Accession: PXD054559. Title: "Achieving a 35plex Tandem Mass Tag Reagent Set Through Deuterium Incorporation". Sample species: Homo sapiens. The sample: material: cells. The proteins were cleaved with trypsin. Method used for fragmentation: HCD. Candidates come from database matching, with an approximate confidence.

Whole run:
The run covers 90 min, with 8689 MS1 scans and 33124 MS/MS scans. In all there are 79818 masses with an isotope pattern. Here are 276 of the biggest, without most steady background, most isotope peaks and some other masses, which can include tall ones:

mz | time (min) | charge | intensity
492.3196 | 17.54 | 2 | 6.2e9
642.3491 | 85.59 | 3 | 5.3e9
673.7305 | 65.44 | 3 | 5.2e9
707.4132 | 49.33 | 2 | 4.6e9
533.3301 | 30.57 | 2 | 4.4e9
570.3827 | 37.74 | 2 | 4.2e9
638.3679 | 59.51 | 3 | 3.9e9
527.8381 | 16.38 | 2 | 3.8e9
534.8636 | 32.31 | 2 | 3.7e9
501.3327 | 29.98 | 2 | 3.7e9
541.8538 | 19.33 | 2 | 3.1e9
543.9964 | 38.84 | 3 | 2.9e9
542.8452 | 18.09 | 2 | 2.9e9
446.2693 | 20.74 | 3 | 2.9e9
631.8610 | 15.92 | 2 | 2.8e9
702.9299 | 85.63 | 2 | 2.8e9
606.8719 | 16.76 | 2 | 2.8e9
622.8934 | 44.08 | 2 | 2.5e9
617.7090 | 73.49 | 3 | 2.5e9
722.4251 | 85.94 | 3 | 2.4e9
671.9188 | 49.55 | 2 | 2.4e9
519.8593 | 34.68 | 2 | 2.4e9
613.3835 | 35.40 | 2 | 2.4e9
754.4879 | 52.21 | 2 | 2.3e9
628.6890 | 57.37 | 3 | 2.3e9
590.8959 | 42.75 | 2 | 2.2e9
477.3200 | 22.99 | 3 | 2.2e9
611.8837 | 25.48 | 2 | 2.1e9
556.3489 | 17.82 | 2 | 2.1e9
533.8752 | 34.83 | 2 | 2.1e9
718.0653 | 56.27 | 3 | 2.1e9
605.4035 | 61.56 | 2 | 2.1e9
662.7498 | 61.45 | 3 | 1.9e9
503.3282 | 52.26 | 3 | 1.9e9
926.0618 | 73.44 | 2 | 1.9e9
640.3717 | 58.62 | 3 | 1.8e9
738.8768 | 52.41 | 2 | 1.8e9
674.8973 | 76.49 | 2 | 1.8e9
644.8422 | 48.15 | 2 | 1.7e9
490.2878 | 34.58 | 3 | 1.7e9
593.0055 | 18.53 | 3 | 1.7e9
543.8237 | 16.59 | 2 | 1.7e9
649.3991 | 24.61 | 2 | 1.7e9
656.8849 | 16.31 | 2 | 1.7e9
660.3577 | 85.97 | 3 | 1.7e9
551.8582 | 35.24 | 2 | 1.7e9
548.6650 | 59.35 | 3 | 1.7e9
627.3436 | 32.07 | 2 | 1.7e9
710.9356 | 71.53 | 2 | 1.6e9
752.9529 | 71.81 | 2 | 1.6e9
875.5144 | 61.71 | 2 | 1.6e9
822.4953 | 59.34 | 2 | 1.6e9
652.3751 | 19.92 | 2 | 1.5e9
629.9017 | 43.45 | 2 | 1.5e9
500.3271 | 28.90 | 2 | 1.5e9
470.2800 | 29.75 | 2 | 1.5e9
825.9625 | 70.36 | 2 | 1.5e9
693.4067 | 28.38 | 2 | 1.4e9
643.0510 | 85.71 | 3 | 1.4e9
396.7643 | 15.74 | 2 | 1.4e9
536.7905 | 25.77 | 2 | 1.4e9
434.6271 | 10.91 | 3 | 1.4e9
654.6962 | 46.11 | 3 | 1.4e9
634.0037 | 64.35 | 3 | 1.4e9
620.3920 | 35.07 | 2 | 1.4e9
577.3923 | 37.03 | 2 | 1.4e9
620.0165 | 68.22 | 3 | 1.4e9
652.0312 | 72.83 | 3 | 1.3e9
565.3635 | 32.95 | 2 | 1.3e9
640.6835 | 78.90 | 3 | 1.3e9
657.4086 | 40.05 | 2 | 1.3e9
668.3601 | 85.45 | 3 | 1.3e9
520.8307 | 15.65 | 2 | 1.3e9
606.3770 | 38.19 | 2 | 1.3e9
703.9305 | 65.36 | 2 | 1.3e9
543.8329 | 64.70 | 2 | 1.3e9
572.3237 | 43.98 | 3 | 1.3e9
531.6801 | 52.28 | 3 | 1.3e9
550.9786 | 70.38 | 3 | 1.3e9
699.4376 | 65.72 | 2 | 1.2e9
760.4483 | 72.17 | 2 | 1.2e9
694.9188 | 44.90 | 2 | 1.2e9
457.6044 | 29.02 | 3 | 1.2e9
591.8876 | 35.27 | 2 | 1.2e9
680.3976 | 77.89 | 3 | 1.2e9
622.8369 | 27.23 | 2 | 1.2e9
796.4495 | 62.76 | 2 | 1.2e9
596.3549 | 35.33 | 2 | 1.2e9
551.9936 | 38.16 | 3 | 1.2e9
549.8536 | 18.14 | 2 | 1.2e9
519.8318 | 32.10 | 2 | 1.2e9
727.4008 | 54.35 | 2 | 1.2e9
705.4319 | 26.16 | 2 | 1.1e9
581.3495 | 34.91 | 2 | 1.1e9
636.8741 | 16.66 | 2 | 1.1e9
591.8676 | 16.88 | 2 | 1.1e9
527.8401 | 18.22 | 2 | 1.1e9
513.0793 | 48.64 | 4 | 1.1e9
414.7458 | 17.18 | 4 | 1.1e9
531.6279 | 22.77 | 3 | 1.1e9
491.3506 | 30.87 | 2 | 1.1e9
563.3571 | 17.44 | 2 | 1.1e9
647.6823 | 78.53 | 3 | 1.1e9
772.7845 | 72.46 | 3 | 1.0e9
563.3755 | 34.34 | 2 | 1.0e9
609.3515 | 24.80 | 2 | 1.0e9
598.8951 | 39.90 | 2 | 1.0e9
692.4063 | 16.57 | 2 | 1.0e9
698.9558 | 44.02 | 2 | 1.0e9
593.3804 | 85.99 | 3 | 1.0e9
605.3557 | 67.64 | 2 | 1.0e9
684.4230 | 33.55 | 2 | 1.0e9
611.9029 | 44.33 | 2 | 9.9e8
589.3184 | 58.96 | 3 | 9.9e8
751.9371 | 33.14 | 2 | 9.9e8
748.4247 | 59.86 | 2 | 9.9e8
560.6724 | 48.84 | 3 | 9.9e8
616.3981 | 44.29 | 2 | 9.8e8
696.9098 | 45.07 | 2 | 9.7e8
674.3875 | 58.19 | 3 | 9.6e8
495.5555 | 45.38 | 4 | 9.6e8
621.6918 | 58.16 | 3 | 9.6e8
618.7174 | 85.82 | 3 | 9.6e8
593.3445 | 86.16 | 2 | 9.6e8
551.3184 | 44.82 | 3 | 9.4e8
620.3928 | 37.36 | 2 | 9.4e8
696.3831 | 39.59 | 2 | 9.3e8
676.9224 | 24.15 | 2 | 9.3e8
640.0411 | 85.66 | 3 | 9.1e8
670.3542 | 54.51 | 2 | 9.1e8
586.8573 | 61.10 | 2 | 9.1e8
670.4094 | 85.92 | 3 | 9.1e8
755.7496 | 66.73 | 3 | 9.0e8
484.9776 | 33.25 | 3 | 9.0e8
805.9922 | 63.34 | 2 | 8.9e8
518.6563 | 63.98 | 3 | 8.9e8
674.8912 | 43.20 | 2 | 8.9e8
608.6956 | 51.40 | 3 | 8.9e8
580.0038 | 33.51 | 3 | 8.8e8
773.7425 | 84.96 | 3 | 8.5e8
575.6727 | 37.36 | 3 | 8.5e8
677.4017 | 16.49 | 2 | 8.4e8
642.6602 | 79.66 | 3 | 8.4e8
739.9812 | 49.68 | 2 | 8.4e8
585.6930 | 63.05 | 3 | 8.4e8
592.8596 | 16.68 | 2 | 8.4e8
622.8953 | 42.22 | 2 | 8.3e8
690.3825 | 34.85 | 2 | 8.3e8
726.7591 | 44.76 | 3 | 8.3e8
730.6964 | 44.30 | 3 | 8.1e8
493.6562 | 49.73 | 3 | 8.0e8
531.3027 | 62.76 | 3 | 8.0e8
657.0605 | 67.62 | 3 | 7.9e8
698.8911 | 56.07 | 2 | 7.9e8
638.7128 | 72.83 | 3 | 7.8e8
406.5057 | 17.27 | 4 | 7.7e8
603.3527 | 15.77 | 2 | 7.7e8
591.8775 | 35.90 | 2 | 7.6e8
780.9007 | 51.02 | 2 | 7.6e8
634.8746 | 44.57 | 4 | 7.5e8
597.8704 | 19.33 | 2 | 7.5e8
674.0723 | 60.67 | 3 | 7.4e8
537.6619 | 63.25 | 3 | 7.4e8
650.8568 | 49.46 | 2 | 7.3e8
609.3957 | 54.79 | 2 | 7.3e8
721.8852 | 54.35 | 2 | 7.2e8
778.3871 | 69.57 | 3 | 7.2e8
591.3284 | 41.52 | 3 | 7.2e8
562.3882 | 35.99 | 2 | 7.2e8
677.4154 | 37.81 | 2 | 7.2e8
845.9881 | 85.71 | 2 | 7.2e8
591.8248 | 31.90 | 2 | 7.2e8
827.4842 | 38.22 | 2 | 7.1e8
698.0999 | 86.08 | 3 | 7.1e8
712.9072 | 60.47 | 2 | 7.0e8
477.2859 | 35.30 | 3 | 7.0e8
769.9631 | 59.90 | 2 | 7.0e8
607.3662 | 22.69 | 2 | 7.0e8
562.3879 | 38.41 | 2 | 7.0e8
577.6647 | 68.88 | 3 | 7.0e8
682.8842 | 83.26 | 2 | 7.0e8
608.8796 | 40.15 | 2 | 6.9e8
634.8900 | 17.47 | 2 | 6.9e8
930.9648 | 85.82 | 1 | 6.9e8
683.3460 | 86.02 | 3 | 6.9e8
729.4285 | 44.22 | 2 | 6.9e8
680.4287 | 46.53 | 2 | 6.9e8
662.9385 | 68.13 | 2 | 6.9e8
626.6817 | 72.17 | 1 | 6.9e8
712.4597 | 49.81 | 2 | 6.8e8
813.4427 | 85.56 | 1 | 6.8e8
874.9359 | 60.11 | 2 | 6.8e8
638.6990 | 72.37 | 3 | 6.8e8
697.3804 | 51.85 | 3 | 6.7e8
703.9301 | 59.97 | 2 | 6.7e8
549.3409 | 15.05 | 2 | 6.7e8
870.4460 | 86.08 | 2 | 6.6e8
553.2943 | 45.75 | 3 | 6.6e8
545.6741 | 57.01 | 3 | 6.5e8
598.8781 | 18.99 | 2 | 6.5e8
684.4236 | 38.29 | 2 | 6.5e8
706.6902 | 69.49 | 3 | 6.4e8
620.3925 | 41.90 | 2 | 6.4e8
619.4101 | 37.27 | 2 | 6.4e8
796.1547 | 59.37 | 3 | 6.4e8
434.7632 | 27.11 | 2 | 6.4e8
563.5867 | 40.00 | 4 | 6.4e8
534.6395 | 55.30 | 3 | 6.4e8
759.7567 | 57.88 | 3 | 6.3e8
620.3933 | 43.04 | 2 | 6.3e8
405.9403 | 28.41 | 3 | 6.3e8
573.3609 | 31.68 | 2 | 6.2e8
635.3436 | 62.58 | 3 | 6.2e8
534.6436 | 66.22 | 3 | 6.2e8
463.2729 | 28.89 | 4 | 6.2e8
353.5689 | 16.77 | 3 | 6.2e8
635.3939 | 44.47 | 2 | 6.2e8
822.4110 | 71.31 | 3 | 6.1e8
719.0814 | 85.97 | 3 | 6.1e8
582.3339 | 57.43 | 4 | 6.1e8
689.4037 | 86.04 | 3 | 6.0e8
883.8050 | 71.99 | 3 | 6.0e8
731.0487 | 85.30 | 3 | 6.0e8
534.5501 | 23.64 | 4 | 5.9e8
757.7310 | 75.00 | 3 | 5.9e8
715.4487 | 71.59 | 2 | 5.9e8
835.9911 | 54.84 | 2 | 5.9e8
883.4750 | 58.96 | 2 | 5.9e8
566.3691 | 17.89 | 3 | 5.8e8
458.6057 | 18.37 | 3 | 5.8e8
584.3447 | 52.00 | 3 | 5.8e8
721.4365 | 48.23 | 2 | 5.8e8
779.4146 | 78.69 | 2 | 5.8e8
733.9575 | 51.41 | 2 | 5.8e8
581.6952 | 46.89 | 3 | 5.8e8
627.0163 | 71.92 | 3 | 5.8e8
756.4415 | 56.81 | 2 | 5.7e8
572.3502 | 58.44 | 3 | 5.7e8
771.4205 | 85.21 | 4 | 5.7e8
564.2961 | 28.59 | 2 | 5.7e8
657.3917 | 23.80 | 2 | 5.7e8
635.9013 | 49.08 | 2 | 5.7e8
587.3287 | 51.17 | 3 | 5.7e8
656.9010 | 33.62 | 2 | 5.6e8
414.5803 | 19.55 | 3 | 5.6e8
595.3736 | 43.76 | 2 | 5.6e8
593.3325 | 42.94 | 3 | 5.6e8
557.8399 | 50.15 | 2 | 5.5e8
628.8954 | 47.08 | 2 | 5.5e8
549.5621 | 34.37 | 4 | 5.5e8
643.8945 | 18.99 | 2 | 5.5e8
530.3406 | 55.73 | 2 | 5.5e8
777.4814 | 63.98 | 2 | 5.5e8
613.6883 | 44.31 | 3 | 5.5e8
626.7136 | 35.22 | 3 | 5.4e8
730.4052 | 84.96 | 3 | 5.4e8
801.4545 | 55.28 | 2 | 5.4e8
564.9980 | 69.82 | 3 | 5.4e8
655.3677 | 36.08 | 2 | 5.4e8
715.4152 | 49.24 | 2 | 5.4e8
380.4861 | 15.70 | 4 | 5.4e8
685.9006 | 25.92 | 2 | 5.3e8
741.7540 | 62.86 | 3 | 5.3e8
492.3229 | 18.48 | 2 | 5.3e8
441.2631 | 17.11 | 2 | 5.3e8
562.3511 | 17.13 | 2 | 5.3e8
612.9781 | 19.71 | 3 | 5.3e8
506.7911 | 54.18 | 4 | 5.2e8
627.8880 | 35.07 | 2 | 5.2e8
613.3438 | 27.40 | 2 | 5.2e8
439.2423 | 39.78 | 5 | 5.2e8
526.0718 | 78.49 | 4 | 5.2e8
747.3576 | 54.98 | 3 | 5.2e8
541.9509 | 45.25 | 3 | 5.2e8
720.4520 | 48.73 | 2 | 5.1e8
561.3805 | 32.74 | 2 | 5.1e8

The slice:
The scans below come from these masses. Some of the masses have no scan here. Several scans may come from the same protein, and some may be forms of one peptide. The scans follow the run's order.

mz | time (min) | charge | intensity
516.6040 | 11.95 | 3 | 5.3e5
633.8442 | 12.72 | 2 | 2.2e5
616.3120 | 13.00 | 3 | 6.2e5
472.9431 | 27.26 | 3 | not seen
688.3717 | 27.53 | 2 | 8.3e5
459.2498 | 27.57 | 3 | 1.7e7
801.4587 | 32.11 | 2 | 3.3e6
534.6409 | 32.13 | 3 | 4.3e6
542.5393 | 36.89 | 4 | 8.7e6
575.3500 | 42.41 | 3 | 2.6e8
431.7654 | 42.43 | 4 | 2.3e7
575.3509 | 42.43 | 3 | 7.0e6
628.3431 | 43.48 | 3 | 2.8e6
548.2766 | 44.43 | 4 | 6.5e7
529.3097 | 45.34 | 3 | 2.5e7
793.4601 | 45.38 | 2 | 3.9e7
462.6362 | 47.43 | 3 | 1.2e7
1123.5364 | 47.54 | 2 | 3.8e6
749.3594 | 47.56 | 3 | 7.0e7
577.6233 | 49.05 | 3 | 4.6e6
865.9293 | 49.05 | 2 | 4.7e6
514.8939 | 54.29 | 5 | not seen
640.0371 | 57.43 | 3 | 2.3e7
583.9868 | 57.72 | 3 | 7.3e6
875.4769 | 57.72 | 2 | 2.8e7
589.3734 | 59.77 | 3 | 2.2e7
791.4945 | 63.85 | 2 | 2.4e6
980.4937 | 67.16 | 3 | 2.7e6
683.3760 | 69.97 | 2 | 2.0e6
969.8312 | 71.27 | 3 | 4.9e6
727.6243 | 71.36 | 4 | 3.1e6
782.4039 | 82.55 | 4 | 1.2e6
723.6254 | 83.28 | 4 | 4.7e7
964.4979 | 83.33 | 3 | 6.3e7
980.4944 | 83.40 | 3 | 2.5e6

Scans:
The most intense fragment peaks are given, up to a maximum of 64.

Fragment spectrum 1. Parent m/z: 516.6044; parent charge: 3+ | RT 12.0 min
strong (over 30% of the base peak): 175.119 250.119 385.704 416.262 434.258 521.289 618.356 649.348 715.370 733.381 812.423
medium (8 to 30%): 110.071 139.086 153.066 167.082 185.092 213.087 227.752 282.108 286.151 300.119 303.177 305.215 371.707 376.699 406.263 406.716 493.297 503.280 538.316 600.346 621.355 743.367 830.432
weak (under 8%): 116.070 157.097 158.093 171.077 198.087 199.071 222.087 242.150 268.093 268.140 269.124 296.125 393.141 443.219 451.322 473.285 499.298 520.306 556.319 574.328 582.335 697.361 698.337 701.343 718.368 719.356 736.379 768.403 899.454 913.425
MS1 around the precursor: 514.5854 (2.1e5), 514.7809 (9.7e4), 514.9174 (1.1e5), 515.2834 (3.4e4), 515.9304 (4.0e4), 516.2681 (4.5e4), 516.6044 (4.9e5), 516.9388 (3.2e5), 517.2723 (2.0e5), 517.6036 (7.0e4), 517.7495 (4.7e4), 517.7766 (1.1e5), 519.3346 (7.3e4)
Marked peaks: none
Candidate peptides: none found

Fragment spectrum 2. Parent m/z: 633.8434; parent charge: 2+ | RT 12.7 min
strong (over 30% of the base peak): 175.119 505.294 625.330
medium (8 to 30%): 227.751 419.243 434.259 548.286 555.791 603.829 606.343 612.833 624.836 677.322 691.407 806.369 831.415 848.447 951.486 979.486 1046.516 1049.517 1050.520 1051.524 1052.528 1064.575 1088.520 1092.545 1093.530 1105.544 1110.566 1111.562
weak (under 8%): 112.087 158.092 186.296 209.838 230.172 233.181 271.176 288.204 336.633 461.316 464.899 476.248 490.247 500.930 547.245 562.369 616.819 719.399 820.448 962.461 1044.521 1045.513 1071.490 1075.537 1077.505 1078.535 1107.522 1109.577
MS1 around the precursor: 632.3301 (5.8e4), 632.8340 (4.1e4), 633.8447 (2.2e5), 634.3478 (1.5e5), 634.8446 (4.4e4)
Marked peaks:
175.119	y1
288.204	y2
419.243	y3
548.286	y4
677.322	y5
806.369	y6
461.316	b1
719.399	b3
848.447	b4
979.486	b5
490.247	b5++
158.092	y1-NH3
271.176	y2-NH3
831.415	b4-NH3
962.461	b5-NH3
1075.537	b6-NH3
562.369	a2
691.407	a3
820.448	a4
951.486	a5
624.836	precursor-H2O++
625.330	precursor-NH3++
112.087	R-NH3 immonium
Candidate peptides: {"(+304.21)-REEEMIR": "almost certain"}
Protein: Paraspeckle component 1 (PSPC1, Q8WXF1)

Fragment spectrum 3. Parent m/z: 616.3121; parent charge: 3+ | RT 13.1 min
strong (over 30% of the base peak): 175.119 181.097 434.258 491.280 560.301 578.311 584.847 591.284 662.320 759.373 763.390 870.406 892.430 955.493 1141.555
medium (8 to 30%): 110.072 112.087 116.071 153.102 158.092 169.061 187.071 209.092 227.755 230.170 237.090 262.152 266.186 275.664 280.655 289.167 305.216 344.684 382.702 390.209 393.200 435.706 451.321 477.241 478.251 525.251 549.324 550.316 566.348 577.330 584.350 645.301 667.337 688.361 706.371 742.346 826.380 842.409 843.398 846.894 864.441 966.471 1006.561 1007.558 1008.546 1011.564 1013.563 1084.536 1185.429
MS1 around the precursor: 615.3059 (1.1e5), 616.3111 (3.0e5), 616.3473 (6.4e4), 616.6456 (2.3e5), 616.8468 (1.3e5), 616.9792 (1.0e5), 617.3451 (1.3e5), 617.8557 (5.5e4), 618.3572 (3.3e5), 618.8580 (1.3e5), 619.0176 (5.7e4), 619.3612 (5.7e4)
Marked peaks:
175.119	y1
262.152	y2
390.209	y3
477.241	y4
591.284	y5
662.320	y6
759.373	y7
842.409	y8
955.493	y9
478.251	y9++
1084.536	y10
1141.555	y11
434.258	b1
491.280	b2
578.311	b3
706.371	b4
763.390	b5
892.430	b6
158.092	y1-NH3
645.301	y6-NH3
742.346	y7-NH3
560.301	b3-H2O
688.361	b4-H2O
550.316	a3
864.441	a6
153.102	internal-T(-18.01)P-CO
169.061	internal-GE-H2O
181.097	internal-T(-18.01)P
187.071	internal-GE
112.087	R-NH3 immonium
305.216	intact tag
Candidate peptides: {"(+304.21)-EGSQGELT(-18.01)PANSQSR": "highly likely"}
Protein: COP9 signalosome complex subunit 1 (GPS1, Q13098)

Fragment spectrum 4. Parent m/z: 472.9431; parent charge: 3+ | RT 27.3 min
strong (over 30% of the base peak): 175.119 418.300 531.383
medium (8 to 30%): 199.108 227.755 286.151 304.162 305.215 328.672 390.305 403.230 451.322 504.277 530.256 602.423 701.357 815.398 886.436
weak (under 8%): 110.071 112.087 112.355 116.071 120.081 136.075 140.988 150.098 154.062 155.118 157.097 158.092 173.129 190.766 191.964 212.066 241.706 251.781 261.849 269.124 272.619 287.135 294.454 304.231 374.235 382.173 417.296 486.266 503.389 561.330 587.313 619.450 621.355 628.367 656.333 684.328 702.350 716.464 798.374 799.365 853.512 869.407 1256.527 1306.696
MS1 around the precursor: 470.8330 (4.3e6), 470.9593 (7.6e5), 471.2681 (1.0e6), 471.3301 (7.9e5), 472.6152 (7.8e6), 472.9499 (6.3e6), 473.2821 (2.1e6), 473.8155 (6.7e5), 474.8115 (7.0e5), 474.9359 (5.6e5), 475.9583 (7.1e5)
Marked peaks:
175.119	y1
304.162	y2
403.230	y3
504.277	y4
587.313	y5
701.357	y6
815.398	y7
886.436	y8
418.300	b1
531.383	b2
602.423	b3
716.464	b4
158.092	y1-NH3
286.151	y2-H2O
287.135	y2-NH3
486.266	y4-H2O
684.328	y6-NH3
798.374	y7-NH3
869.407	y8-NH3
390.305	a1
503.389	a2
112.087	R-NH3 immonium
305.215	intact tag
Candidate peptides: {"(+304.21)-LIANNT(-18.01)TVER": "more likely than not", "(+304.21)-LIANNTT(-18.01)VER": "less likely"}
Protein: Actin-like protein 6A (ACTL6A, O96019)

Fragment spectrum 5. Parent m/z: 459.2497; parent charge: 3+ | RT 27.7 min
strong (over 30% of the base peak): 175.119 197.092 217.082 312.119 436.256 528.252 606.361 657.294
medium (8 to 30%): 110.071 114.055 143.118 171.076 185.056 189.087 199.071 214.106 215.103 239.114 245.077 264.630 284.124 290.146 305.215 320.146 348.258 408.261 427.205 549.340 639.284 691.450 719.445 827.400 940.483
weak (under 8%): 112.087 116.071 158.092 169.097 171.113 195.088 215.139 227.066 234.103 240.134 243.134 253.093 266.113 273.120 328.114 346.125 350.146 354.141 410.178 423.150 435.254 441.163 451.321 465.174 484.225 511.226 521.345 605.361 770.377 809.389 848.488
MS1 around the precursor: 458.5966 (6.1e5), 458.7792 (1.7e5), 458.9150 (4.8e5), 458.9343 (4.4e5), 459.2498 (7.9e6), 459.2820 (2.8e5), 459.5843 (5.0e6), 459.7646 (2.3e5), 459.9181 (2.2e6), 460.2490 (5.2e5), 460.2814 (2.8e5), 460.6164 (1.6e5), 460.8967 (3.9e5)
Marked peaks:
175.119	y1
290.146	y2
427.205	y3
214.106	y3++
528.252	y4
264.630	y4++
657.294	y5
770.377	y6
827.400	y7
940.483	y8
436.256	b1
549.340	b2
606.361	b3
719.445	b4
848.488	b5
158.092	y1-NH3
273.120	y2-NH3
410.178	y3-NH3
511.226	y4-NH3
639.284	y5-H2O
320.146	y5-H2O++
809.389	y7-H2O
408.261	a1
521.345	a2
691.450	a4
143.118	internal-LG-CO
171.113	internal-LG
215.139	internal-LE-CO
239.114	internal-TH
243.134	internal-LE
253.093	internal-HD
354.141	internal-THD
110.071	H immonium
112.087	R-NH3 immonium
305.215	intact tag
Candidate peptides: {"(+304.21)-MLGLETHDR": "almost certain"}
Protein: COP9 signalosome complex subunit 5 (COPS5, Q92905)

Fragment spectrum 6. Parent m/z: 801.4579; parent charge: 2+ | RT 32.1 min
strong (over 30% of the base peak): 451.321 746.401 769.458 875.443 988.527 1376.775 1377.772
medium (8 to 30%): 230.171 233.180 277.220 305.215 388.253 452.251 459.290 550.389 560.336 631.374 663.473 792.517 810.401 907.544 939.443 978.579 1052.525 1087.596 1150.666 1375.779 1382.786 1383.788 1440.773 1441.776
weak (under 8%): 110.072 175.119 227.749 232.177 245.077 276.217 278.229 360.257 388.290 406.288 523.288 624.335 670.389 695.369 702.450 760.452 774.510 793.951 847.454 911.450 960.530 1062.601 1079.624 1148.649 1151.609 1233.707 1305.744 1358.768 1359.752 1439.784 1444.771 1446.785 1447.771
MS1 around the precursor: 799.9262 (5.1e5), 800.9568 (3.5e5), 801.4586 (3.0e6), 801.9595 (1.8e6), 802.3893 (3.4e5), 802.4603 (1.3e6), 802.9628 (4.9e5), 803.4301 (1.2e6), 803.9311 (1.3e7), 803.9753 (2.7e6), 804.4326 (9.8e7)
Marked peaks:
451.321	y1
550.389	y2
663.473	y3
792.517	y4
907.544	y5
978.579	y6
1079.624	y7
1150.666	y8
452.251	b1
523.288	b2
624.335	b3
695.369	b4
810.401	b5
939.443	b6
1052.525	b7
774.510	y4-H2O
1062.601	y7-NH3
459.290	b2-CH4SO
560.336	b3-CH4SO
631.374	b4-CH4SO
746.401	b5-CH4SO
875.443	b6-CH4SO
988.527	b7-CH4SO
1087.596	b8-CH4SO
911.450	a6
769.458	precursor-CH4SO++
305.215	intact tag
Candidate peptides: {"(+304.21)-M(+15.99)ATADEIVK(+304.21)": "almost certain"}
Protein: Triokinase/FMN cyclase (TKFC, Q3LXA3)

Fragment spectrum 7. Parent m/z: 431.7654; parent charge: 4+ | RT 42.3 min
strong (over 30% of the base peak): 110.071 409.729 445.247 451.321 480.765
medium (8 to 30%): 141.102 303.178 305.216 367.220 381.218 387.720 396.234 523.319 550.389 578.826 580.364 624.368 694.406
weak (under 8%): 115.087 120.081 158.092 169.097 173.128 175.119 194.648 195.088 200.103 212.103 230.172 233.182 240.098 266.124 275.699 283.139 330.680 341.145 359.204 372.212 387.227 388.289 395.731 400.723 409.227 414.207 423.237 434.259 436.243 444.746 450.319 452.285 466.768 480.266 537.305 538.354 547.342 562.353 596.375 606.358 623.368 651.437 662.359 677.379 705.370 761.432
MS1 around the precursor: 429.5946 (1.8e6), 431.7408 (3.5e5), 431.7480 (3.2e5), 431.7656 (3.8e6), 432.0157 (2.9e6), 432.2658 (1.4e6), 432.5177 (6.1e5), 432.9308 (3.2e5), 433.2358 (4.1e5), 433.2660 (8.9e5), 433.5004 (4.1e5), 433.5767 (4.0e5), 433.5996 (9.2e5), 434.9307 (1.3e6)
Marked peaks:
451.321	y1
550.389	y2
275.699	y2++
651.437	y3
452.285	b1
523.319	b2
624.368	b3
761.432	b4
381.218	b4++
409.729	b5++
445.247	b6++
480.765	b7++
537.305	b8++
606.358	b3-H2O
372.212	b4-H2O++
400.723	b5-H2O++
436.243	b6-H2O++
578.826	b9-H2O++
596.375	a3
195.088	internal-HG
200.103	internal-GAA
266.124	internal-HGA
110.071	H immonium
120.081	F immonium
305.216	intact tag
Candidate peptides: {"(+304.21)-FATHGAALTVK(+304.21)": "almost certain"}
Protein: Paraspeckle component 1 (PSPC1, Q8WXF1)

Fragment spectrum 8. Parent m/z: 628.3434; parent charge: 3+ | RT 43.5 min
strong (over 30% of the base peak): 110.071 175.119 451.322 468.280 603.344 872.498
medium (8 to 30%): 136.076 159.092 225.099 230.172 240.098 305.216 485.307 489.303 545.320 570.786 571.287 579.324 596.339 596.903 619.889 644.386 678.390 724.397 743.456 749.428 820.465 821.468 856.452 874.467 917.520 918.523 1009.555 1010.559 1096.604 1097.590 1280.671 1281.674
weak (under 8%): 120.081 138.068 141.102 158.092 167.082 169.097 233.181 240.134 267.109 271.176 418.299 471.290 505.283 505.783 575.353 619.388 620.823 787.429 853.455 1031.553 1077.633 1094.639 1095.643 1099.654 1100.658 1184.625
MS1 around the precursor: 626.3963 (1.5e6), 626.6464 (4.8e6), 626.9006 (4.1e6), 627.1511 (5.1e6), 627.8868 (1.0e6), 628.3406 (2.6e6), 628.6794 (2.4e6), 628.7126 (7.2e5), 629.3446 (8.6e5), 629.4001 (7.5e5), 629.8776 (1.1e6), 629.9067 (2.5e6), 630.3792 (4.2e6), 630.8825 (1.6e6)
Marked peaks:
175.119	y1
579.324	y4
678.390	y5
749.428	y6
820.465	y7
917.520	y8
1031.553	y9
468.280	b1
596.339	b2
724.397	b3
158.092	y1-NH3
240.134	internal-PAA
136.076	Y immonium
305.216	intact tag
918.523	y8 isotope
Candidate peptides: {"(+304.21)-YQQQNPAAVLYQR": "almost certain"}
Protein: Nuclear factor of activated T-cells, cytoplasmic 2 (NFATC2, Q13469)
Probably co-isolated: (+304.21)-PSNPSSHEVVAWIR/3 at m/z 628.34, with y4 545.320, b3 603.344, y5 644.386, y6 743.456, b5 787.429, y7 872.498, y8 1009.555, y11 1280.671

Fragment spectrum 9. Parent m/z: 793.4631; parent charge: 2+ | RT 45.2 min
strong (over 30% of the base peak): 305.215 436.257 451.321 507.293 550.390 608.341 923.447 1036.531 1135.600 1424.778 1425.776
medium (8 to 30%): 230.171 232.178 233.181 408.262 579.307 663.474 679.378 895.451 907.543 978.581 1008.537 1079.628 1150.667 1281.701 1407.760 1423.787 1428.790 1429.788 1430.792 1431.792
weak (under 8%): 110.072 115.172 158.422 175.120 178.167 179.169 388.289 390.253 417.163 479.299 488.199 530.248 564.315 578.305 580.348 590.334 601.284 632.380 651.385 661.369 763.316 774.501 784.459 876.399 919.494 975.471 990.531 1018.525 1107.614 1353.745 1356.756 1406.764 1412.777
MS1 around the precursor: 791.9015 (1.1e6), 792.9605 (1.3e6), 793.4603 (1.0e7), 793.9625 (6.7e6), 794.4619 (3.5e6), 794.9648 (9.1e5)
Compared with scan 6, this peptide measures about 15.99 Da lighter. Shared peaks include scan 6's y1, y2, y3, y5, y6, y7 and y8. Moved by the same mass: scan 6's b1 to 436.257, b2 to 507.293, b3 to 608.341, b4 to 679.378, b6 to 923.447.
Marked peaks:
451.321	y1
550.390	y2
663.474	y3
907.543	y5
978.581	y6
1079.628	y7
1150.667	y8
436.257	b1
507.293	b2
608.341	b3
679.378	b4
923.447	b6
1036.531	b7
1135.600	b8
774.501	y4-H2O
590.334	b3-H2O
661.369	b4-H2O
1018.525	b7-H2O
408.262	a1
479.299	a2
580.348	a3
651.385	a4
895.451	a6
1008.537	a7
1107.614	a8
784.459	precursor-H2O++
417.163	internal-TADE
305.215	intact tag
Candidate peptides: {"(+304.21)-MATADEIVK(+304.21)": "almost certain"}
Protein: Triokinase/FMN cyclase (TKFC, Q3LXA3)

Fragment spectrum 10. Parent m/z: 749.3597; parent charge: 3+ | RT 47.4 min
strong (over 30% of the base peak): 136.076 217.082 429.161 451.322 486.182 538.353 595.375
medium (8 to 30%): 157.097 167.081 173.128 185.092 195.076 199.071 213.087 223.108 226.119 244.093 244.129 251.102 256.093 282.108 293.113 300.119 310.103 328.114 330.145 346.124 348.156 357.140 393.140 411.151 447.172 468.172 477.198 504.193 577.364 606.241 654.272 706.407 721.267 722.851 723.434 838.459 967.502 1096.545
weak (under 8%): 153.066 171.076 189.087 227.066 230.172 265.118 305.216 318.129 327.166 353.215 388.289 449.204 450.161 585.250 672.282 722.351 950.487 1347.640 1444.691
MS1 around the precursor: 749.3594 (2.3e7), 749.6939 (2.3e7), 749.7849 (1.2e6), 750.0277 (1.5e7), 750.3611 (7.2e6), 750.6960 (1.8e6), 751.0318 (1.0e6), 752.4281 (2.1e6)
Marked peaks:
451.322	y1
538.353	y2
595.375	y3
723.434	y4
838.459	y5
967.502	y6
1096.545	y7
722.351	y10++
346.124	b3
447.172	b4
504.193	b5
577.364	y3-H2O
706.407	y4-NH3
353.215	y4-H2O++
213.087	b2-H2O
328.114	b3-H2O
429.161	b4-H2O
486.182	b5-H2O
585.250	b6-H2O
672.282	b7-H2O
318.129	a3
157.097	internal-GV
167.081	internal-PS-H2O
185.092	internal-PS
189.087	internal-TD-CO
199.071	internal-TD-H2O
217.082	internal-TD
223.108	internal-SY-CO
226.119	internal-GVS-H2O
244.093	internal-DQ
244.129	internal-GVS
251.102	internal-SY
265.118	internal-YE-CO
293.113	internal-YE
330.145	internal-PSY-H2O
348.156	internal-PSY
477.198	internal-PSYE
606.241	internal-PSYEE
721.267	internal-PSYEED
136.076	Y immonium
305.216	intact tag
Candidate peptides: {"(+42.01)-STDTGVSLPSYEEDQGSK(+304.21)": "almost certain"}
Protein: HIG1 domain family member 1A, mitochondrial (HIGD1A, Q9Y241)

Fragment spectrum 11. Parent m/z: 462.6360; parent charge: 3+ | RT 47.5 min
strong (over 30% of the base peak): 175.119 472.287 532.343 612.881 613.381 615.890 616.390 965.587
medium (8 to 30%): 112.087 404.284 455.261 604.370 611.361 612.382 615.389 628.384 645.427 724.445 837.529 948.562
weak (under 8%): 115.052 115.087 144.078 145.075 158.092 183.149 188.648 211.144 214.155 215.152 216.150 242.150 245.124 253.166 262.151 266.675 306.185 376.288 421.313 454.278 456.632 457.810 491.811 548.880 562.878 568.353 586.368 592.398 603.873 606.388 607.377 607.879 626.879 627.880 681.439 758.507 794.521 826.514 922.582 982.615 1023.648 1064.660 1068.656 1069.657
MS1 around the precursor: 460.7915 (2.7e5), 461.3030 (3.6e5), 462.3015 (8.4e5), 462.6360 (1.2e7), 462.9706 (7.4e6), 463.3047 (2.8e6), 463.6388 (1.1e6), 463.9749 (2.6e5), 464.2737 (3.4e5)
Marked peaks:
175.119	y1
262.151	y2
472.287	y4
628.384	y5
982.615	y8
491.811	y8++
404.284	b1
532.343	b2
645.427	b3
758.507	b4
457.810	b5++
562.878	b7++
606.388	b8++
158.092	y1-NH3
245.124	y2-NH3
454.278	y4-H2O
455.261	y4-NH3
611.361	y5-NH3
306.185	y5-NH3++
724.445	y6-NH3
837.529	y7-NH3
965.587	y8-NH3
376.288	a1
456.632	precursor-H2O+++
183.149	internal-PL-CO
211.144	internal-PL
214.155	internal-QL-CO
242.150	internal-QL
112.087	R-NH3 immonium
Candidate peptides: {"(+304.21)-VQLLRPLSR": "almost certain"}
Protein: Chondroitin sulfate synthase 2 (CHPF, Q8IZ52)

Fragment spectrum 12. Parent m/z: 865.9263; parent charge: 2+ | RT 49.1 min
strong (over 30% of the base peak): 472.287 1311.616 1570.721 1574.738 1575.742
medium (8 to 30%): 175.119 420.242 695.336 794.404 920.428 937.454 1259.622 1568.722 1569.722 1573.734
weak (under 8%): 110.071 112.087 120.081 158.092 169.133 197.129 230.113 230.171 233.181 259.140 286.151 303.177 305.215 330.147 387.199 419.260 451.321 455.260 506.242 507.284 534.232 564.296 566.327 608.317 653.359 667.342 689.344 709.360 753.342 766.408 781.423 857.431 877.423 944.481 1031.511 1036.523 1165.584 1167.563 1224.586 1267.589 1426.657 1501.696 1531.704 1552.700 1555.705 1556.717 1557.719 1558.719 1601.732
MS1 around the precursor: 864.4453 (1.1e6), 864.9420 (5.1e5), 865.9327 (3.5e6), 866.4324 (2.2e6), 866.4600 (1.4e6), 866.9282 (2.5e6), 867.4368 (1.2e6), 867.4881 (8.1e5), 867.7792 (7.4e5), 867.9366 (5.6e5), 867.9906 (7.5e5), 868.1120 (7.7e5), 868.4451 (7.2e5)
Marked peaks:
175.119	y1
303.177	y2
608.317	y5
709.360	y6
937.454	y8
1036.523	y9
1167.563	y10
1224.586	y11
1311.616	y12
420.242	b1
564.296	b3
695.336	b4
794.404	b5
158.092	y1-NH3
286.151	y2-NH3
387.199	y3-NH3
920.428	y8-NH3
667.342	a4
766.408	a5
330.147	internal-PMT
112.087	R-NH3 immonium
120.081	F immonium
305.215	intact tag
Candidate peptides: {"(+304.21)-DSGMVPMTGFTQR": "highly likely"}
Protein: Muskelin (MKLN1, Q9UL63)

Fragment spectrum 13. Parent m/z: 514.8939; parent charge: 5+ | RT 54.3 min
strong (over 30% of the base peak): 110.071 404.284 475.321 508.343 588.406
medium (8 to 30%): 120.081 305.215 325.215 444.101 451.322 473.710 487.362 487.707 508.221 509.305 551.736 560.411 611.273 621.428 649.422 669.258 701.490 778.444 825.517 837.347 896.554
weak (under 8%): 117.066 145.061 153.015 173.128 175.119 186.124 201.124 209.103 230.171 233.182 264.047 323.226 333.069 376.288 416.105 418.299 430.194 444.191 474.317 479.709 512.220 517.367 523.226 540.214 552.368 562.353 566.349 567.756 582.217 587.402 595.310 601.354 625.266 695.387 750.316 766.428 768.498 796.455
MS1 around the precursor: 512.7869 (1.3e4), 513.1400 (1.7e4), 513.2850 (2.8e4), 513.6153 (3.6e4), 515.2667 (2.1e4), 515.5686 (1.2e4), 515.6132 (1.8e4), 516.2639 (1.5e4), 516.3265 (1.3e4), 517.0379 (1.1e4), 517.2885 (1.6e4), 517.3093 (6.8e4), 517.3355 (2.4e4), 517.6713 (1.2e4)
Marked peaks:
451.322	y1
508.343	y2
621.428	y3
768.498	y4
825.517	y5
896.554	y6
601.354	y9++
404.284	b1
475.321	b2
588.406	b3
701.490	b4
376.288	a1
560.411	a3
117.066	internal-SG-CO
145.061	internal-SG
173.128	internal-LS-CO
201.124	internal-LS
209.103	internal-AH
110.071	H immonium
120.081	F immonium
305.215	intact tag
Candidate peptides: {"(+304.21)-VALLSGGGSGHEPAHAGFIGK(+304.21)": "almost certain"}
Protein: Triokinase/FMN cyclase (TKFC, Q3LXA3)

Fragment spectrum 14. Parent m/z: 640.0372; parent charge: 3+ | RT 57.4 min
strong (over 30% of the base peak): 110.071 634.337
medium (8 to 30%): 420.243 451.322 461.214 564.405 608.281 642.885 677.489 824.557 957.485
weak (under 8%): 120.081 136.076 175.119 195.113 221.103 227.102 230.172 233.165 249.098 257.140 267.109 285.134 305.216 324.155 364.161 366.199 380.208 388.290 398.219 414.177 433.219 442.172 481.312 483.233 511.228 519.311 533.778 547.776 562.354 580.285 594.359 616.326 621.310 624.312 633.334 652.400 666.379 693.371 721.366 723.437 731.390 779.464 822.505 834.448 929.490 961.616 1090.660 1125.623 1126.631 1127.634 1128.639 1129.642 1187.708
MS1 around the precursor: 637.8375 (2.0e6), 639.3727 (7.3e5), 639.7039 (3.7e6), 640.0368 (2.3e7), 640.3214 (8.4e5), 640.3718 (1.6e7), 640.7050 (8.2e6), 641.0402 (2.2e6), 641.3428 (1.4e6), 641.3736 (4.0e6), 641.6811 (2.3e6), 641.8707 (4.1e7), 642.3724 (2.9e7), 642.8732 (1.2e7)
Marked peaks:
451.322	y1
564.405	y2
677.489	y3
824.557	y4
961.616	y5
481.312	y5++
1090.660	y6
1187.708	y7
594.359	y7++
642.885	y8++
420.243	b1
519.311	b2
634.337	b3
731.390	b4
957.485	b6
547.776	b7++
621.310	b8++
616.326	b3-H2O
929.490	a6
195.113	internal-PP
227.102	internal-PE
249.098	internal-EH-H2O
257.140	internal-HF-CO
267.109	internal-EH
285.134	internal-HF
324.155	internal-PPE
364.161	internal-PEH
398.219	internal-HFI
414.177	internal-EHF
461.214	internal-PPEH
511.228	internal-PEHF
608.281	internal-PPEHF
624.312	internal-PEHFI
721.366	internal-PPEHFI
110.071	H immonium
120.081	F immonium
305.216	intact tag
Candidate peptides: {"(+304.21)-DVDPPEHFILK(+304.21)": "almost certain"}
Protein: Arginase-2, mitochondrial (ARG2, P78540)

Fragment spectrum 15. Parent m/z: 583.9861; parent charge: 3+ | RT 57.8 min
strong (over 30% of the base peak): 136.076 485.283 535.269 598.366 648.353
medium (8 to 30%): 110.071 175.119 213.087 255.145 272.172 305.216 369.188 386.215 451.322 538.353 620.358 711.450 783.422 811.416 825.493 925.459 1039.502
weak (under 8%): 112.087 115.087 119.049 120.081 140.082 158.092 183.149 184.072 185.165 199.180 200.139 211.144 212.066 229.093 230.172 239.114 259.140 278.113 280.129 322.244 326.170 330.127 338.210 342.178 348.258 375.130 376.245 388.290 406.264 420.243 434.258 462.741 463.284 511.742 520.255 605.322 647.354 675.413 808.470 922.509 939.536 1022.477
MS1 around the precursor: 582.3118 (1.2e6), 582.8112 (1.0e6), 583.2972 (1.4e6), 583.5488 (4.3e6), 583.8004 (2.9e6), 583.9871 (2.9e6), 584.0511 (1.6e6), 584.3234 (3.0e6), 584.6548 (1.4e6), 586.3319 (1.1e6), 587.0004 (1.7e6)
Marked peaks:
175.119	y1
272.172	y2
386.215	y3
485.283	y4
598.366	y5
711.450	y6
825.493	y7
939.536	y8
420.243	b1
535.269	b2
648.353	b3
811.416	b4
925.459	b5
1039.502	b6
158.092	y1-NH3
255.145	y2-NH3
369.188	y3-NH3
808.470	y7-NH3
922.509	y8-NH3
1022.477	b6-NH3
620.358	a3
783.422	a4
229.093	internal-NN
278.113	internal-YN
342.178	internal-NNL
112.087	R-NH3 immonium
136.076	Y immonium
305.216	intact tag
Candidate peptides: {"(+304.21)-DDLYNNLIVNPR": "almost certain"}
Protein: Arginase-2, mitochondrial (ARG2, P78540)

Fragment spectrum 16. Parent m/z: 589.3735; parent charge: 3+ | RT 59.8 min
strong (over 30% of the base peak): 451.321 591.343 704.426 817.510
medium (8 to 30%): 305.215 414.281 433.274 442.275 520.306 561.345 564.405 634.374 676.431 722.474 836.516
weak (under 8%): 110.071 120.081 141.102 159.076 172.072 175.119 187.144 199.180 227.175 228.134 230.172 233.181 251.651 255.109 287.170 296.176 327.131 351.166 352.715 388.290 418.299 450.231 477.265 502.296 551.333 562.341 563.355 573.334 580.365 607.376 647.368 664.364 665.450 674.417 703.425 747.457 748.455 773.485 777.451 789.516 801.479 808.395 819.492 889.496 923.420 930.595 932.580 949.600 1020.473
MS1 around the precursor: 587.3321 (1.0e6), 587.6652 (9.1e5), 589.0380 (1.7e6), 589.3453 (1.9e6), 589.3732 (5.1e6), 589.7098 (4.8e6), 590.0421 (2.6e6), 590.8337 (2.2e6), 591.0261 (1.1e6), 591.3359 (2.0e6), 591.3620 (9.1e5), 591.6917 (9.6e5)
Marked peaks:
451.321	y1
564.405	y2
665.450	y3
722.474	y4
836.516	y5
949.600	y6
433.274	b1
520.306	b2
591.343	b3
704.426	b4
817.510	b5
930.595	b6
819.492	y5-NH3
932.580	y6-NH3
502.296	b2-H2O
573.334	b3-H2O
676.431	a4
789.516	a5
159.076	internal-SA
172.072	internal-NG
199.180	internal-LL-CO
227.175	internal-LL
228.134	internal-IN
305.215	intact tag
Candidate peptides: {"(+304.21)-QSALLINGTLK(+304.21)": "almost certain"}
Protein: SWI/SNF-related matrix-associated actin-dependent regulator of chromatin subfamily A member 2 (SMARCA2, P51531)

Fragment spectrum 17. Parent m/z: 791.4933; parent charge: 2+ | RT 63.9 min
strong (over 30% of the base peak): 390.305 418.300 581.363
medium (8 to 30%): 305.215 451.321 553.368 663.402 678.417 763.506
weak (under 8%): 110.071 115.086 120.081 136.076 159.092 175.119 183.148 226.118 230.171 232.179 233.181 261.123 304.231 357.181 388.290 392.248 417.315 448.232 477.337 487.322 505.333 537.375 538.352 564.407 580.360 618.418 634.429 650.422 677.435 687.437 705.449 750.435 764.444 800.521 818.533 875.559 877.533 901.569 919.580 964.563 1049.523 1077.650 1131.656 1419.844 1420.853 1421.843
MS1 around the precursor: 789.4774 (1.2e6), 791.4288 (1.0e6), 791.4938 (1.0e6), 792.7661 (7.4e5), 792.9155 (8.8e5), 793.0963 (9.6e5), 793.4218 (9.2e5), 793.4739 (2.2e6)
Marked peaks:
451.321	y1
663.402	y3
764.444	y4
877.533	y5
964.563	y6
1077.650	y7
392.248	b1
505.333	b2
618.418	b3
705.449	b4
818.533	b5
919.580	b6
1131.656	b8
487.322	b2-H2O
687.437	b4-H2O
800.521	b5-H2O
901.569	b6-H2O
477.337	a2
305.215	intact tag
Candidate peptides: {"(+304.21)-SLLSLTPDK(+304.21)": "almost certain"}
Protein: Protein FAM83B (FAM83B, Q5T0W9)

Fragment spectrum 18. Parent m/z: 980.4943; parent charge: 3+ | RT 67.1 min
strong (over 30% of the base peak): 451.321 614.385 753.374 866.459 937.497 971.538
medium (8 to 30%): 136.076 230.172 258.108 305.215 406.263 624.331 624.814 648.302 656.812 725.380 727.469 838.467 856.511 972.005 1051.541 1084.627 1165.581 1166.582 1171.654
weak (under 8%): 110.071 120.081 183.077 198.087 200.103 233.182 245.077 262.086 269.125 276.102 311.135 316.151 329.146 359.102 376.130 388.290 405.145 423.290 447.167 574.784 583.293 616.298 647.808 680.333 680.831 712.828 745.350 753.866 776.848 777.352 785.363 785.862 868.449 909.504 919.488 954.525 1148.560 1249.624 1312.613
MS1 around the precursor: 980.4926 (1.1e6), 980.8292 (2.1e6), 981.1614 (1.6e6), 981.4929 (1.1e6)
Marked peaks:
451.321	y1
614.385	y2
727.469	y3
856.511	y4
971.538	y5
1084.627	y6
1171.654	y7
406.263	b1
624.331	b2
753.374	b3
866.459	b4
937.497	b5
1051.541	b6
1165.581	b7
1312.613	b8
919.488	b5-H2O
1148.560	b7-NH3
725.380	a3
838.467	a4
909.504	a5
200.103	internal-AQ
245.077	internal-DE
258.108	internal-QE
262.086	internal-NM(+15.99)
276.102	internal-M(+15.99)Q
311.135	internal-QEA-H2O
316.151	internal-SID
329.146	internal-QEA
376.130	internal-NNM(+15.99)
405.145	internal-M(+15.99)QE
447.167	internal-ANNM(+15.99)
136.076	Y immonium
305.215	intact tag
1166.582	b7 isotope
Candidate peptides: {"(+304.21)-TW(+31.99)ELANNM(+15.99)QEAQSIDEIYK(+304.21)": "highly likely"}
Protein: COP9 signalosome complex subunit 5 (COPS5, Q92905)

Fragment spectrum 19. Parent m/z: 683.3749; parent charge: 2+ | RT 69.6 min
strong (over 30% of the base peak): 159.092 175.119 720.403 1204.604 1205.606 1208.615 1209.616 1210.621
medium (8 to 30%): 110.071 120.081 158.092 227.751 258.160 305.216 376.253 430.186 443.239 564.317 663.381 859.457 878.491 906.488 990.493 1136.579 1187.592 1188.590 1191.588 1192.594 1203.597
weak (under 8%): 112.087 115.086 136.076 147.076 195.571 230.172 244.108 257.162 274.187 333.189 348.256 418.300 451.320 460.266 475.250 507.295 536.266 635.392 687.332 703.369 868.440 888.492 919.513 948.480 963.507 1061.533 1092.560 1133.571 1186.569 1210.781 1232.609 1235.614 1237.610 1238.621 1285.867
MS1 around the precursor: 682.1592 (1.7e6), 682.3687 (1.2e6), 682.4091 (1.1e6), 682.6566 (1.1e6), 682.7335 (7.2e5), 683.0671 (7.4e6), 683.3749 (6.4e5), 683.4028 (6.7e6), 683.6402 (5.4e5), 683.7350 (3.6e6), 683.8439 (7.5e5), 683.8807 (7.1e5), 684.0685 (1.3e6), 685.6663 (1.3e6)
Marked peaks:
175.119	y1
274.187	y2
460.266	y3
703.369	y5
859.457	y7
990.493	y8
376.253	b1
507.295	b2
564.317	b3
663.381	b4
720.403	b5
906.488	b6
1092.560	b7
158.092	y1-NH3
257.162	y2-NH3
443.239	y3-NH3
348.256	a1
635.392	a4
878.491	a6
430.186	internal-GWW
112.087	R-NH3 immonium
159.092	W immonium
305.216	intact tag
Candidate peptides: {"(+304.21)-AMGVGWWVR": "almost certain"}
Protein: DmX-like protein 1 (DMXL1, Q9Y485)

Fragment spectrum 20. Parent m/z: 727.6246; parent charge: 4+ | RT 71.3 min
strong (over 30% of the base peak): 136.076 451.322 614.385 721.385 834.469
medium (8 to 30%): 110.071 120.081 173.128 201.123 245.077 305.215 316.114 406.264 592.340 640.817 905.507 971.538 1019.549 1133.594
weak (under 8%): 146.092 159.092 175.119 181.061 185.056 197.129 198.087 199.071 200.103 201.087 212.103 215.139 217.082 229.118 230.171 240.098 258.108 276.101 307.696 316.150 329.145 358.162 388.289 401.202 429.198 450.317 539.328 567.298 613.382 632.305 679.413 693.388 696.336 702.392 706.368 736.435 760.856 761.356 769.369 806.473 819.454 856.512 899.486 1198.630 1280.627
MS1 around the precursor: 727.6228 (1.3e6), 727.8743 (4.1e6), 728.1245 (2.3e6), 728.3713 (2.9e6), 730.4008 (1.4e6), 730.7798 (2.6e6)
Compared with scan 18, this peptide measures about 31.99 Da lighter. The peaks in common include scan 18's b1, y1, y2, y4 and y5. Shifted by that mass: scan 18's b2 to 592.340, b3 to 721.385, b4 to 834.469, b5 to 905.507, b6 to 1019.549.
Marked peaks:
451.322	y1
614.385	y2
307.696	y2++
856.512	y4
971.538	y5
406.264	b1
592.340	b2
721.385	b3
834.469	b4
905.507	b5
1019.549	b6
1133.594	b7
1280.627	b8
693.388	a3
806.473	a4
173.128	internal-SI-CO
200.103	internal-AQ
201.087	internal-EA
201.123	internal-SI
217.082	internal-DE-CO
229.118	internal-ID
240.098	internal-QE-H2O
245.077	internal-DE
258.108	internal-QE
276.101	internal-M(+15.99)Q
316.150	internal-SID
329.145	internal-QEA
358.162	internal-IDE
136.076	Y immonium
159.092	W immonium
305.215	intact tag
Candidate peptides: {"(+304.21)-TWELANNM(+15.99)QEAQSIDEIYK(+304.21)": "almost certain"}
Protein: COP9 signalosome complex subunit 5 (COPS5, Q92905)

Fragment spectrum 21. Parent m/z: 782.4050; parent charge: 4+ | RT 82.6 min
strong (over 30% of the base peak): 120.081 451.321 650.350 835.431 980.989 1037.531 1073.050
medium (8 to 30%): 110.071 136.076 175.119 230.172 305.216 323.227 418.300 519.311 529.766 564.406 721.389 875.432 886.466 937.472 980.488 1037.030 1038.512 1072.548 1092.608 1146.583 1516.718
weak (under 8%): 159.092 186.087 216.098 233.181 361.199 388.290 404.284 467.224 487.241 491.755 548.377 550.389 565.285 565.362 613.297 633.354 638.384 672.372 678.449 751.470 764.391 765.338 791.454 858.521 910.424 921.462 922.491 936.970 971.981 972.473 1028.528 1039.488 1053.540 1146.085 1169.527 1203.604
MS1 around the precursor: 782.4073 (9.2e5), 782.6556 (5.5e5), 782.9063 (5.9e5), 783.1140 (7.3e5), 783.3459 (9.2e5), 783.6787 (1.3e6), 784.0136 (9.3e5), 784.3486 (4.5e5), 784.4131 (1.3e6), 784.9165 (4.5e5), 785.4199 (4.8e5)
Marked peaks:
175.119	y1
467.224	y3
910.424	y7
1169.527	y9
1516.718	y12
936.970	y15++
980.488	y16++
1037.030	y17++
1072.548	y18++
1146.085	y19++
764.391	y19+++
404.284	b1
519.311	b2
650.350	b3
721.389	b4
835.431	b5
1053.540	b7
922.491	b14++
765.338	y6-NH3
971.981	y16-NH3++
1028.528	y17-NH3++
186.087	internal-AN
216.098	internal-QS
110.071	H immonium
120.081	F immonium
136.076	Y immonium
305.216	intact tag
937.472	y15++ isotope
980.989	y16++ isotope
1037.531	y17++ isotope
1073.050	y18++ isotope
1146.583	y19++ isotope
Candidate peptides: {"(+304.21)-VDMANFAISSIRPHLMQQSVEYER isolated at M+1": "almost certain"}
Protein: T-complex protein 11-like protein 1 (TCP11L1, Q9NUJ3)

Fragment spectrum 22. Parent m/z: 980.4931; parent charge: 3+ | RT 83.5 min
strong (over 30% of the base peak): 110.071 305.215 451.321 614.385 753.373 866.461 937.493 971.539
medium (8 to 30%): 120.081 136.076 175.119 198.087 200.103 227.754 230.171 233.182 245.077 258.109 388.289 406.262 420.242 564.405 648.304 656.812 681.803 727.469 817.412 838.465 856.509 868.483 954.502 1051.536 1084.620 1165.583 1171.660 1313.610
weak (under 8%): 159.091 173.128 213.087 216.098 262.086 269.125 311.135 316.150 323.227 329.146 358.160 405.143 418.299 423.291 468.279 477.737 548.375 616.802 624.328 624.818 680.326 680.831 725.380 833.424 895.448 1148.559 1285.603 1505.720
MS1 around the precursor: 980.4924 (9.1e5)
Same precursor as scan 18, but 16 min later. The peaks in common include that scan's b7, y1, y2, y3, y4, y5, y6 and y7.
Marked peaks:
451.321	y1
614.385	y2
727.469	y3
856.509	y4
971.539	y5
1084.620	y6
1171.660	y7
406.262	b1
624.328	b2
753.373	b3
866.461	b4
937.493	b5
1051.536	b6
1165.583	b7
420.242	y4-NH3++
954.502	y5-NH3
1148.559	b7-NH3
1505.720	b10-CH4SO
725.380	a3
838.465	a4
198.087	internal-QS-H2O
200.103	internal-AQ
216.098	internal-QS
245.077	internal-DE
258.109	internal-QE
262.086	internal-NM(+15.99)
311.135	internal-QEA-H2O
316.150	internal-SID
329.146	internal-QEA
358.160	internal-IDE
405.143	internal-M(+15.99)QE
136.076	Y immonium
159.091	W immonium
305.215	intact tag
Candidate peptides: {"(+304.21)-TW(+31.99)ELANNM(+15.99)QEAQSIDEIYK(+304.21)": "highly likely"}
Protein: COP9 signalosome complex subunit 5 (COPS5, Q92905)

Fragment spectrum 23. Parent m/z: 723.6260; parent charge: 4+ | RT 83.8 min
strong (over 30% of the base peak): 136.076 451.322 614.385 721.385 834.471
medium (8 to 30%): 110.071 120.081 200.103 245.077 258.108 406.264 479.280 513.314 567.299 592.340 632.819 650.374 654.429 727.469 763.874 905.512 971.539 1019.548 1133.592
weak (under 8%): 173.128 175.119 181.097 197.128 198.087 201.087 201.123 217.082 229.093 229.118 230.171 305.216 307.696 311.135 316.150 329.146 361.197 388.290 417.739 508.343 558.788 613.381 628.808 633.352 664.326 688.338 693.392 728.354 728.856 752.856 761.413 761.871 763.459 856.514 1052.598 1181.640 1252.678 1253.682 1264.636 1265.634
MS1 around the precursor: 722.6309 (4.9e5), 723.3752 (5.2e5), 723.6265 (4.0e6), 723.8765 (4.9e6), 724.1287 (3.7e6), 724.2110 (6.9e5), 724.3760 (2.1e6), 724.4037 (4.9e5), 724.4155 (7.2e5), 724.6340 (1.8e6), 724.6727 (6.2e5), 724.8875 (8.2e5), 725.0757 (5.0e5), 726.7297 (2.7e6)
Against scan 20, this peptide measures about 15.99 Da lighter. Recurring here: that scan's b5, b6, b7, y1, y2, y2++, y4 and y5. Moved by the same mass: that scan's b8 to 1264.636.
Marked peaks:
451.322	y1
614.385	y2
307.696	y2++
727.469	y3
856.514	y4
971.539	y5
406.264	b1
592.340	b2
721.385	b3
834.471	b4
905.512	b5
1019.548	b6
1133.592	b7
1264.636	b8
693.392	a3
173.128	internal-SI-CO
200.103	internal-AQ
201.087	internal-EA
201.123	internal-SI
217.082	internal-DE-CO
229.093	internal-NN
229.118	internal-ID
245.077	internal-DE
258.108	internal-QE
311.135	internal-QEA-H2O
316.150	internal-SID
329.146	internal-QEA
136.076	Y immonium
305.216	intact tag
1265.634	b8 isotope
Candidate peptides: {"(+304.21)-TWELANNMQEAQSIDEIYK(+304.21)": "almost certain"}
Protein: COP9 signalosome complex subunit 5 (COPS5, Q92905)

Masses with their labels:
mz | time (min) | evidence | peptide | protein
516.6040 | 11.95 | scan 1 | unknown | -
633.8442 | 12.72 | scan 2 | (+304.21)-REEEMIR | PSPC1
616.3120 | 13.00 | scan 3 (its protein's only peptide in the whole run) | (+304.21)-EGSQGELT(-18.01)PANSQSR | GPS1 (rests on one peptide)
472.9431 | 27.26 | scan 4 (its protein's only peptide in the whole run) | (+304.21)-LIANNT(-18.01)TVER (site uncertain) | ACTL6A (rests on one peptide)
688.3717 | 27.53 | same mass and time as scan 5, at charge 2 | (+304.21)-MLGLETHDR | COPS5
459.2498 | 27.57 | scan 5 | (+304.21)-MLGLETHDR | COPS5
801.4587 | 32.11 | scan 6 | (+304.21)-M(+15.99)ATADEIVK(+304.21) | TKFC
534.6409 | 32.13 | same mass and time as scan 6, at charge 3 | (+304.21)-M(+15.99)ATADEIVK(+304.21) | TKFC
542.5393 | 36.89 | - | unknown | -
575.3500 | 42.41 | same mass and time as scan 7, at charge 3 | (+304.21)-FATHGAALTVK(+304.21) | PSPC1
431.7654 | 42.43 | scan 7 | (+304.21)-FATHGAALTVK(+304.21) | PSPC1
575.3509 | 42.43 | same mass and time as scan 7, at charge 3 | (+304.21)-FATHGAALTVK(+304.21) | PSPC1
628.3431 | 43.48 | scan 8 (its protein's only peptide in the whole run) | (+304.21)-YQQQNPAAVLYQR | NFATC2 (rests on one peptide)
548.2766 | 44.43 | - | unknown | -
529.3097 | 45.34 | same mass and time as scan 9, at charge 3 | (+304.21)-MATADEIVK(+304.21) | TKFC
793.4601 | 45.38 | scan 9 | (+304.21)-MATADEIVK(+304.21) | TKFC
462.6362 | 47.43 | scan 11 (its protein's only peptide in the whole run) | (+304.21)-VQLLRPLSR | CHPF (rests on one peptide)
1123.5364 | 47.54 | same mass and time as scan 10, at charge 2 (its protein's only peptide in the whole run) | (+42.01)-STDTGVSLPSYEEDQGSK(+304.21) | HIGD1A (rests on one peptide)
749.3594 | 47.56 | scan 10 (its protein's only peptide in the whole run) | (+42.01)-STDTGVSLPSYEEDQGSK(+304.21) | HIGD1A (rests on one peptide)
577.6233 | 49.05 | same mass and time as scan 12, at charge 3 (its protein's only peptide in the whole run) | (+304.21)-DSGMVPMTGFTQR | MKLN1 (rests on one peptide)
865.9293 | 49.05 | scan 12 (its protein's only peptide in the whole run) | (+304.21)-DSGMVPMTGFTQR | MKLN1 (rests on one peptide)
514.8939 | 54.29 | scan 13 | (+304.21)-VALLSGGGSGHEPAHAGFIGK(+304.21) | TKFC
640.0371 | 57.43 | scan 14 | (+304.21)-DVDPPEHFILK(+304.21) | ARG2
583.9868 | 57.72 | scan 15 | (+304.21)-DDLYNNLIVNPR | ARG2
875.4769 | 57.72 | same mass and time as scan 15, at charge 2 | (+304.21)-DDLYNNLIVNPR | ARG2
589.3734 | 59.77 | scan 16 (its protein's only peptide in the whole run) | (+304.21)-QSALLINGTLK(+304.21) | SMARCA2 (rests on one peptide)
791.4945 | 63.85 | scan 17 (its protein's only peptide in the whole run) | (+304.21)-SLLSLTPDK(+304.21) | FAM83B (rests on one peptide)
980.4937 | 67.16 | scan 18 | (+304.21)-TW(+31.99)ELANNM(+15.99)QEAQSIDEIYK(+304.21) | COPS5
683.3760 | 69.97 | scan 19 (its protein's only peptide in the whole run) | (+304.21)-AMGVGWWVR | DMXL1 (rests on one peptide)
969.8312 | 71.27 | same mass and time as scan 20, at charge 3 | (+304.21)-TWELANNM(+15.99)QEAQSIDEIYK(+304.21) | COPS5
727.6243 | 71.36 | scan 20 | (+304.21)-TWELANNM(+15.99)QEAQSIDEIYK(+304.21) | COPS5
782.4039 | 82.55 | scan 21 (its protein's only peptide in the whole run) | (+304.21)-VDMANFAISSIRPHLMQQSVEYER isolated at M+1 | TCP11L1 (rests on one peptide)
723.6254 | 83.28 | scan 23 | (+304.21)-TWELANNMQEAQSIDEIYK(+304.21) | COPS5
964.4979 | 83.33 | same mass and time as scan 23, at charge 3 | (+304.21)-TWELANNMQEAQSIDEIYK(+304.21) | COPS5
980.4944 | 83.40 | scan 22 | (+304.21)-TW(+31.99)ELANNM(+15.99)QEAQSIDEIYK(+304.21) | COPS5

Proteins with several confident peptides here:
- Scans 2 and 7: 2 peptides of Paraspeckle component 1 (PSPC1, Q8WXF1). These scans cover residues 151-161 and 359-365 of its 523 residues.
- Scans 5, 18, 20, 22 and 23: 2 peptides of COP9 signalosome complex subunit 5 (COPS5, Q92905). These scans cover residues 12-30 and 286-294 of its 334 residues.
- Scans 6, 9 and 13: 2 peptides of Triokinase/FMN cyclase (TKFC, Q3LXA3). These scans cover residues 49-69 and 231-239 of its 575 residues.
- Scans 14 and 15: 2 peptides of Arginase-2, mitochondrial (ARG2, P78540). These scans cover residues 79-90 and 200-210 of its 354 residues.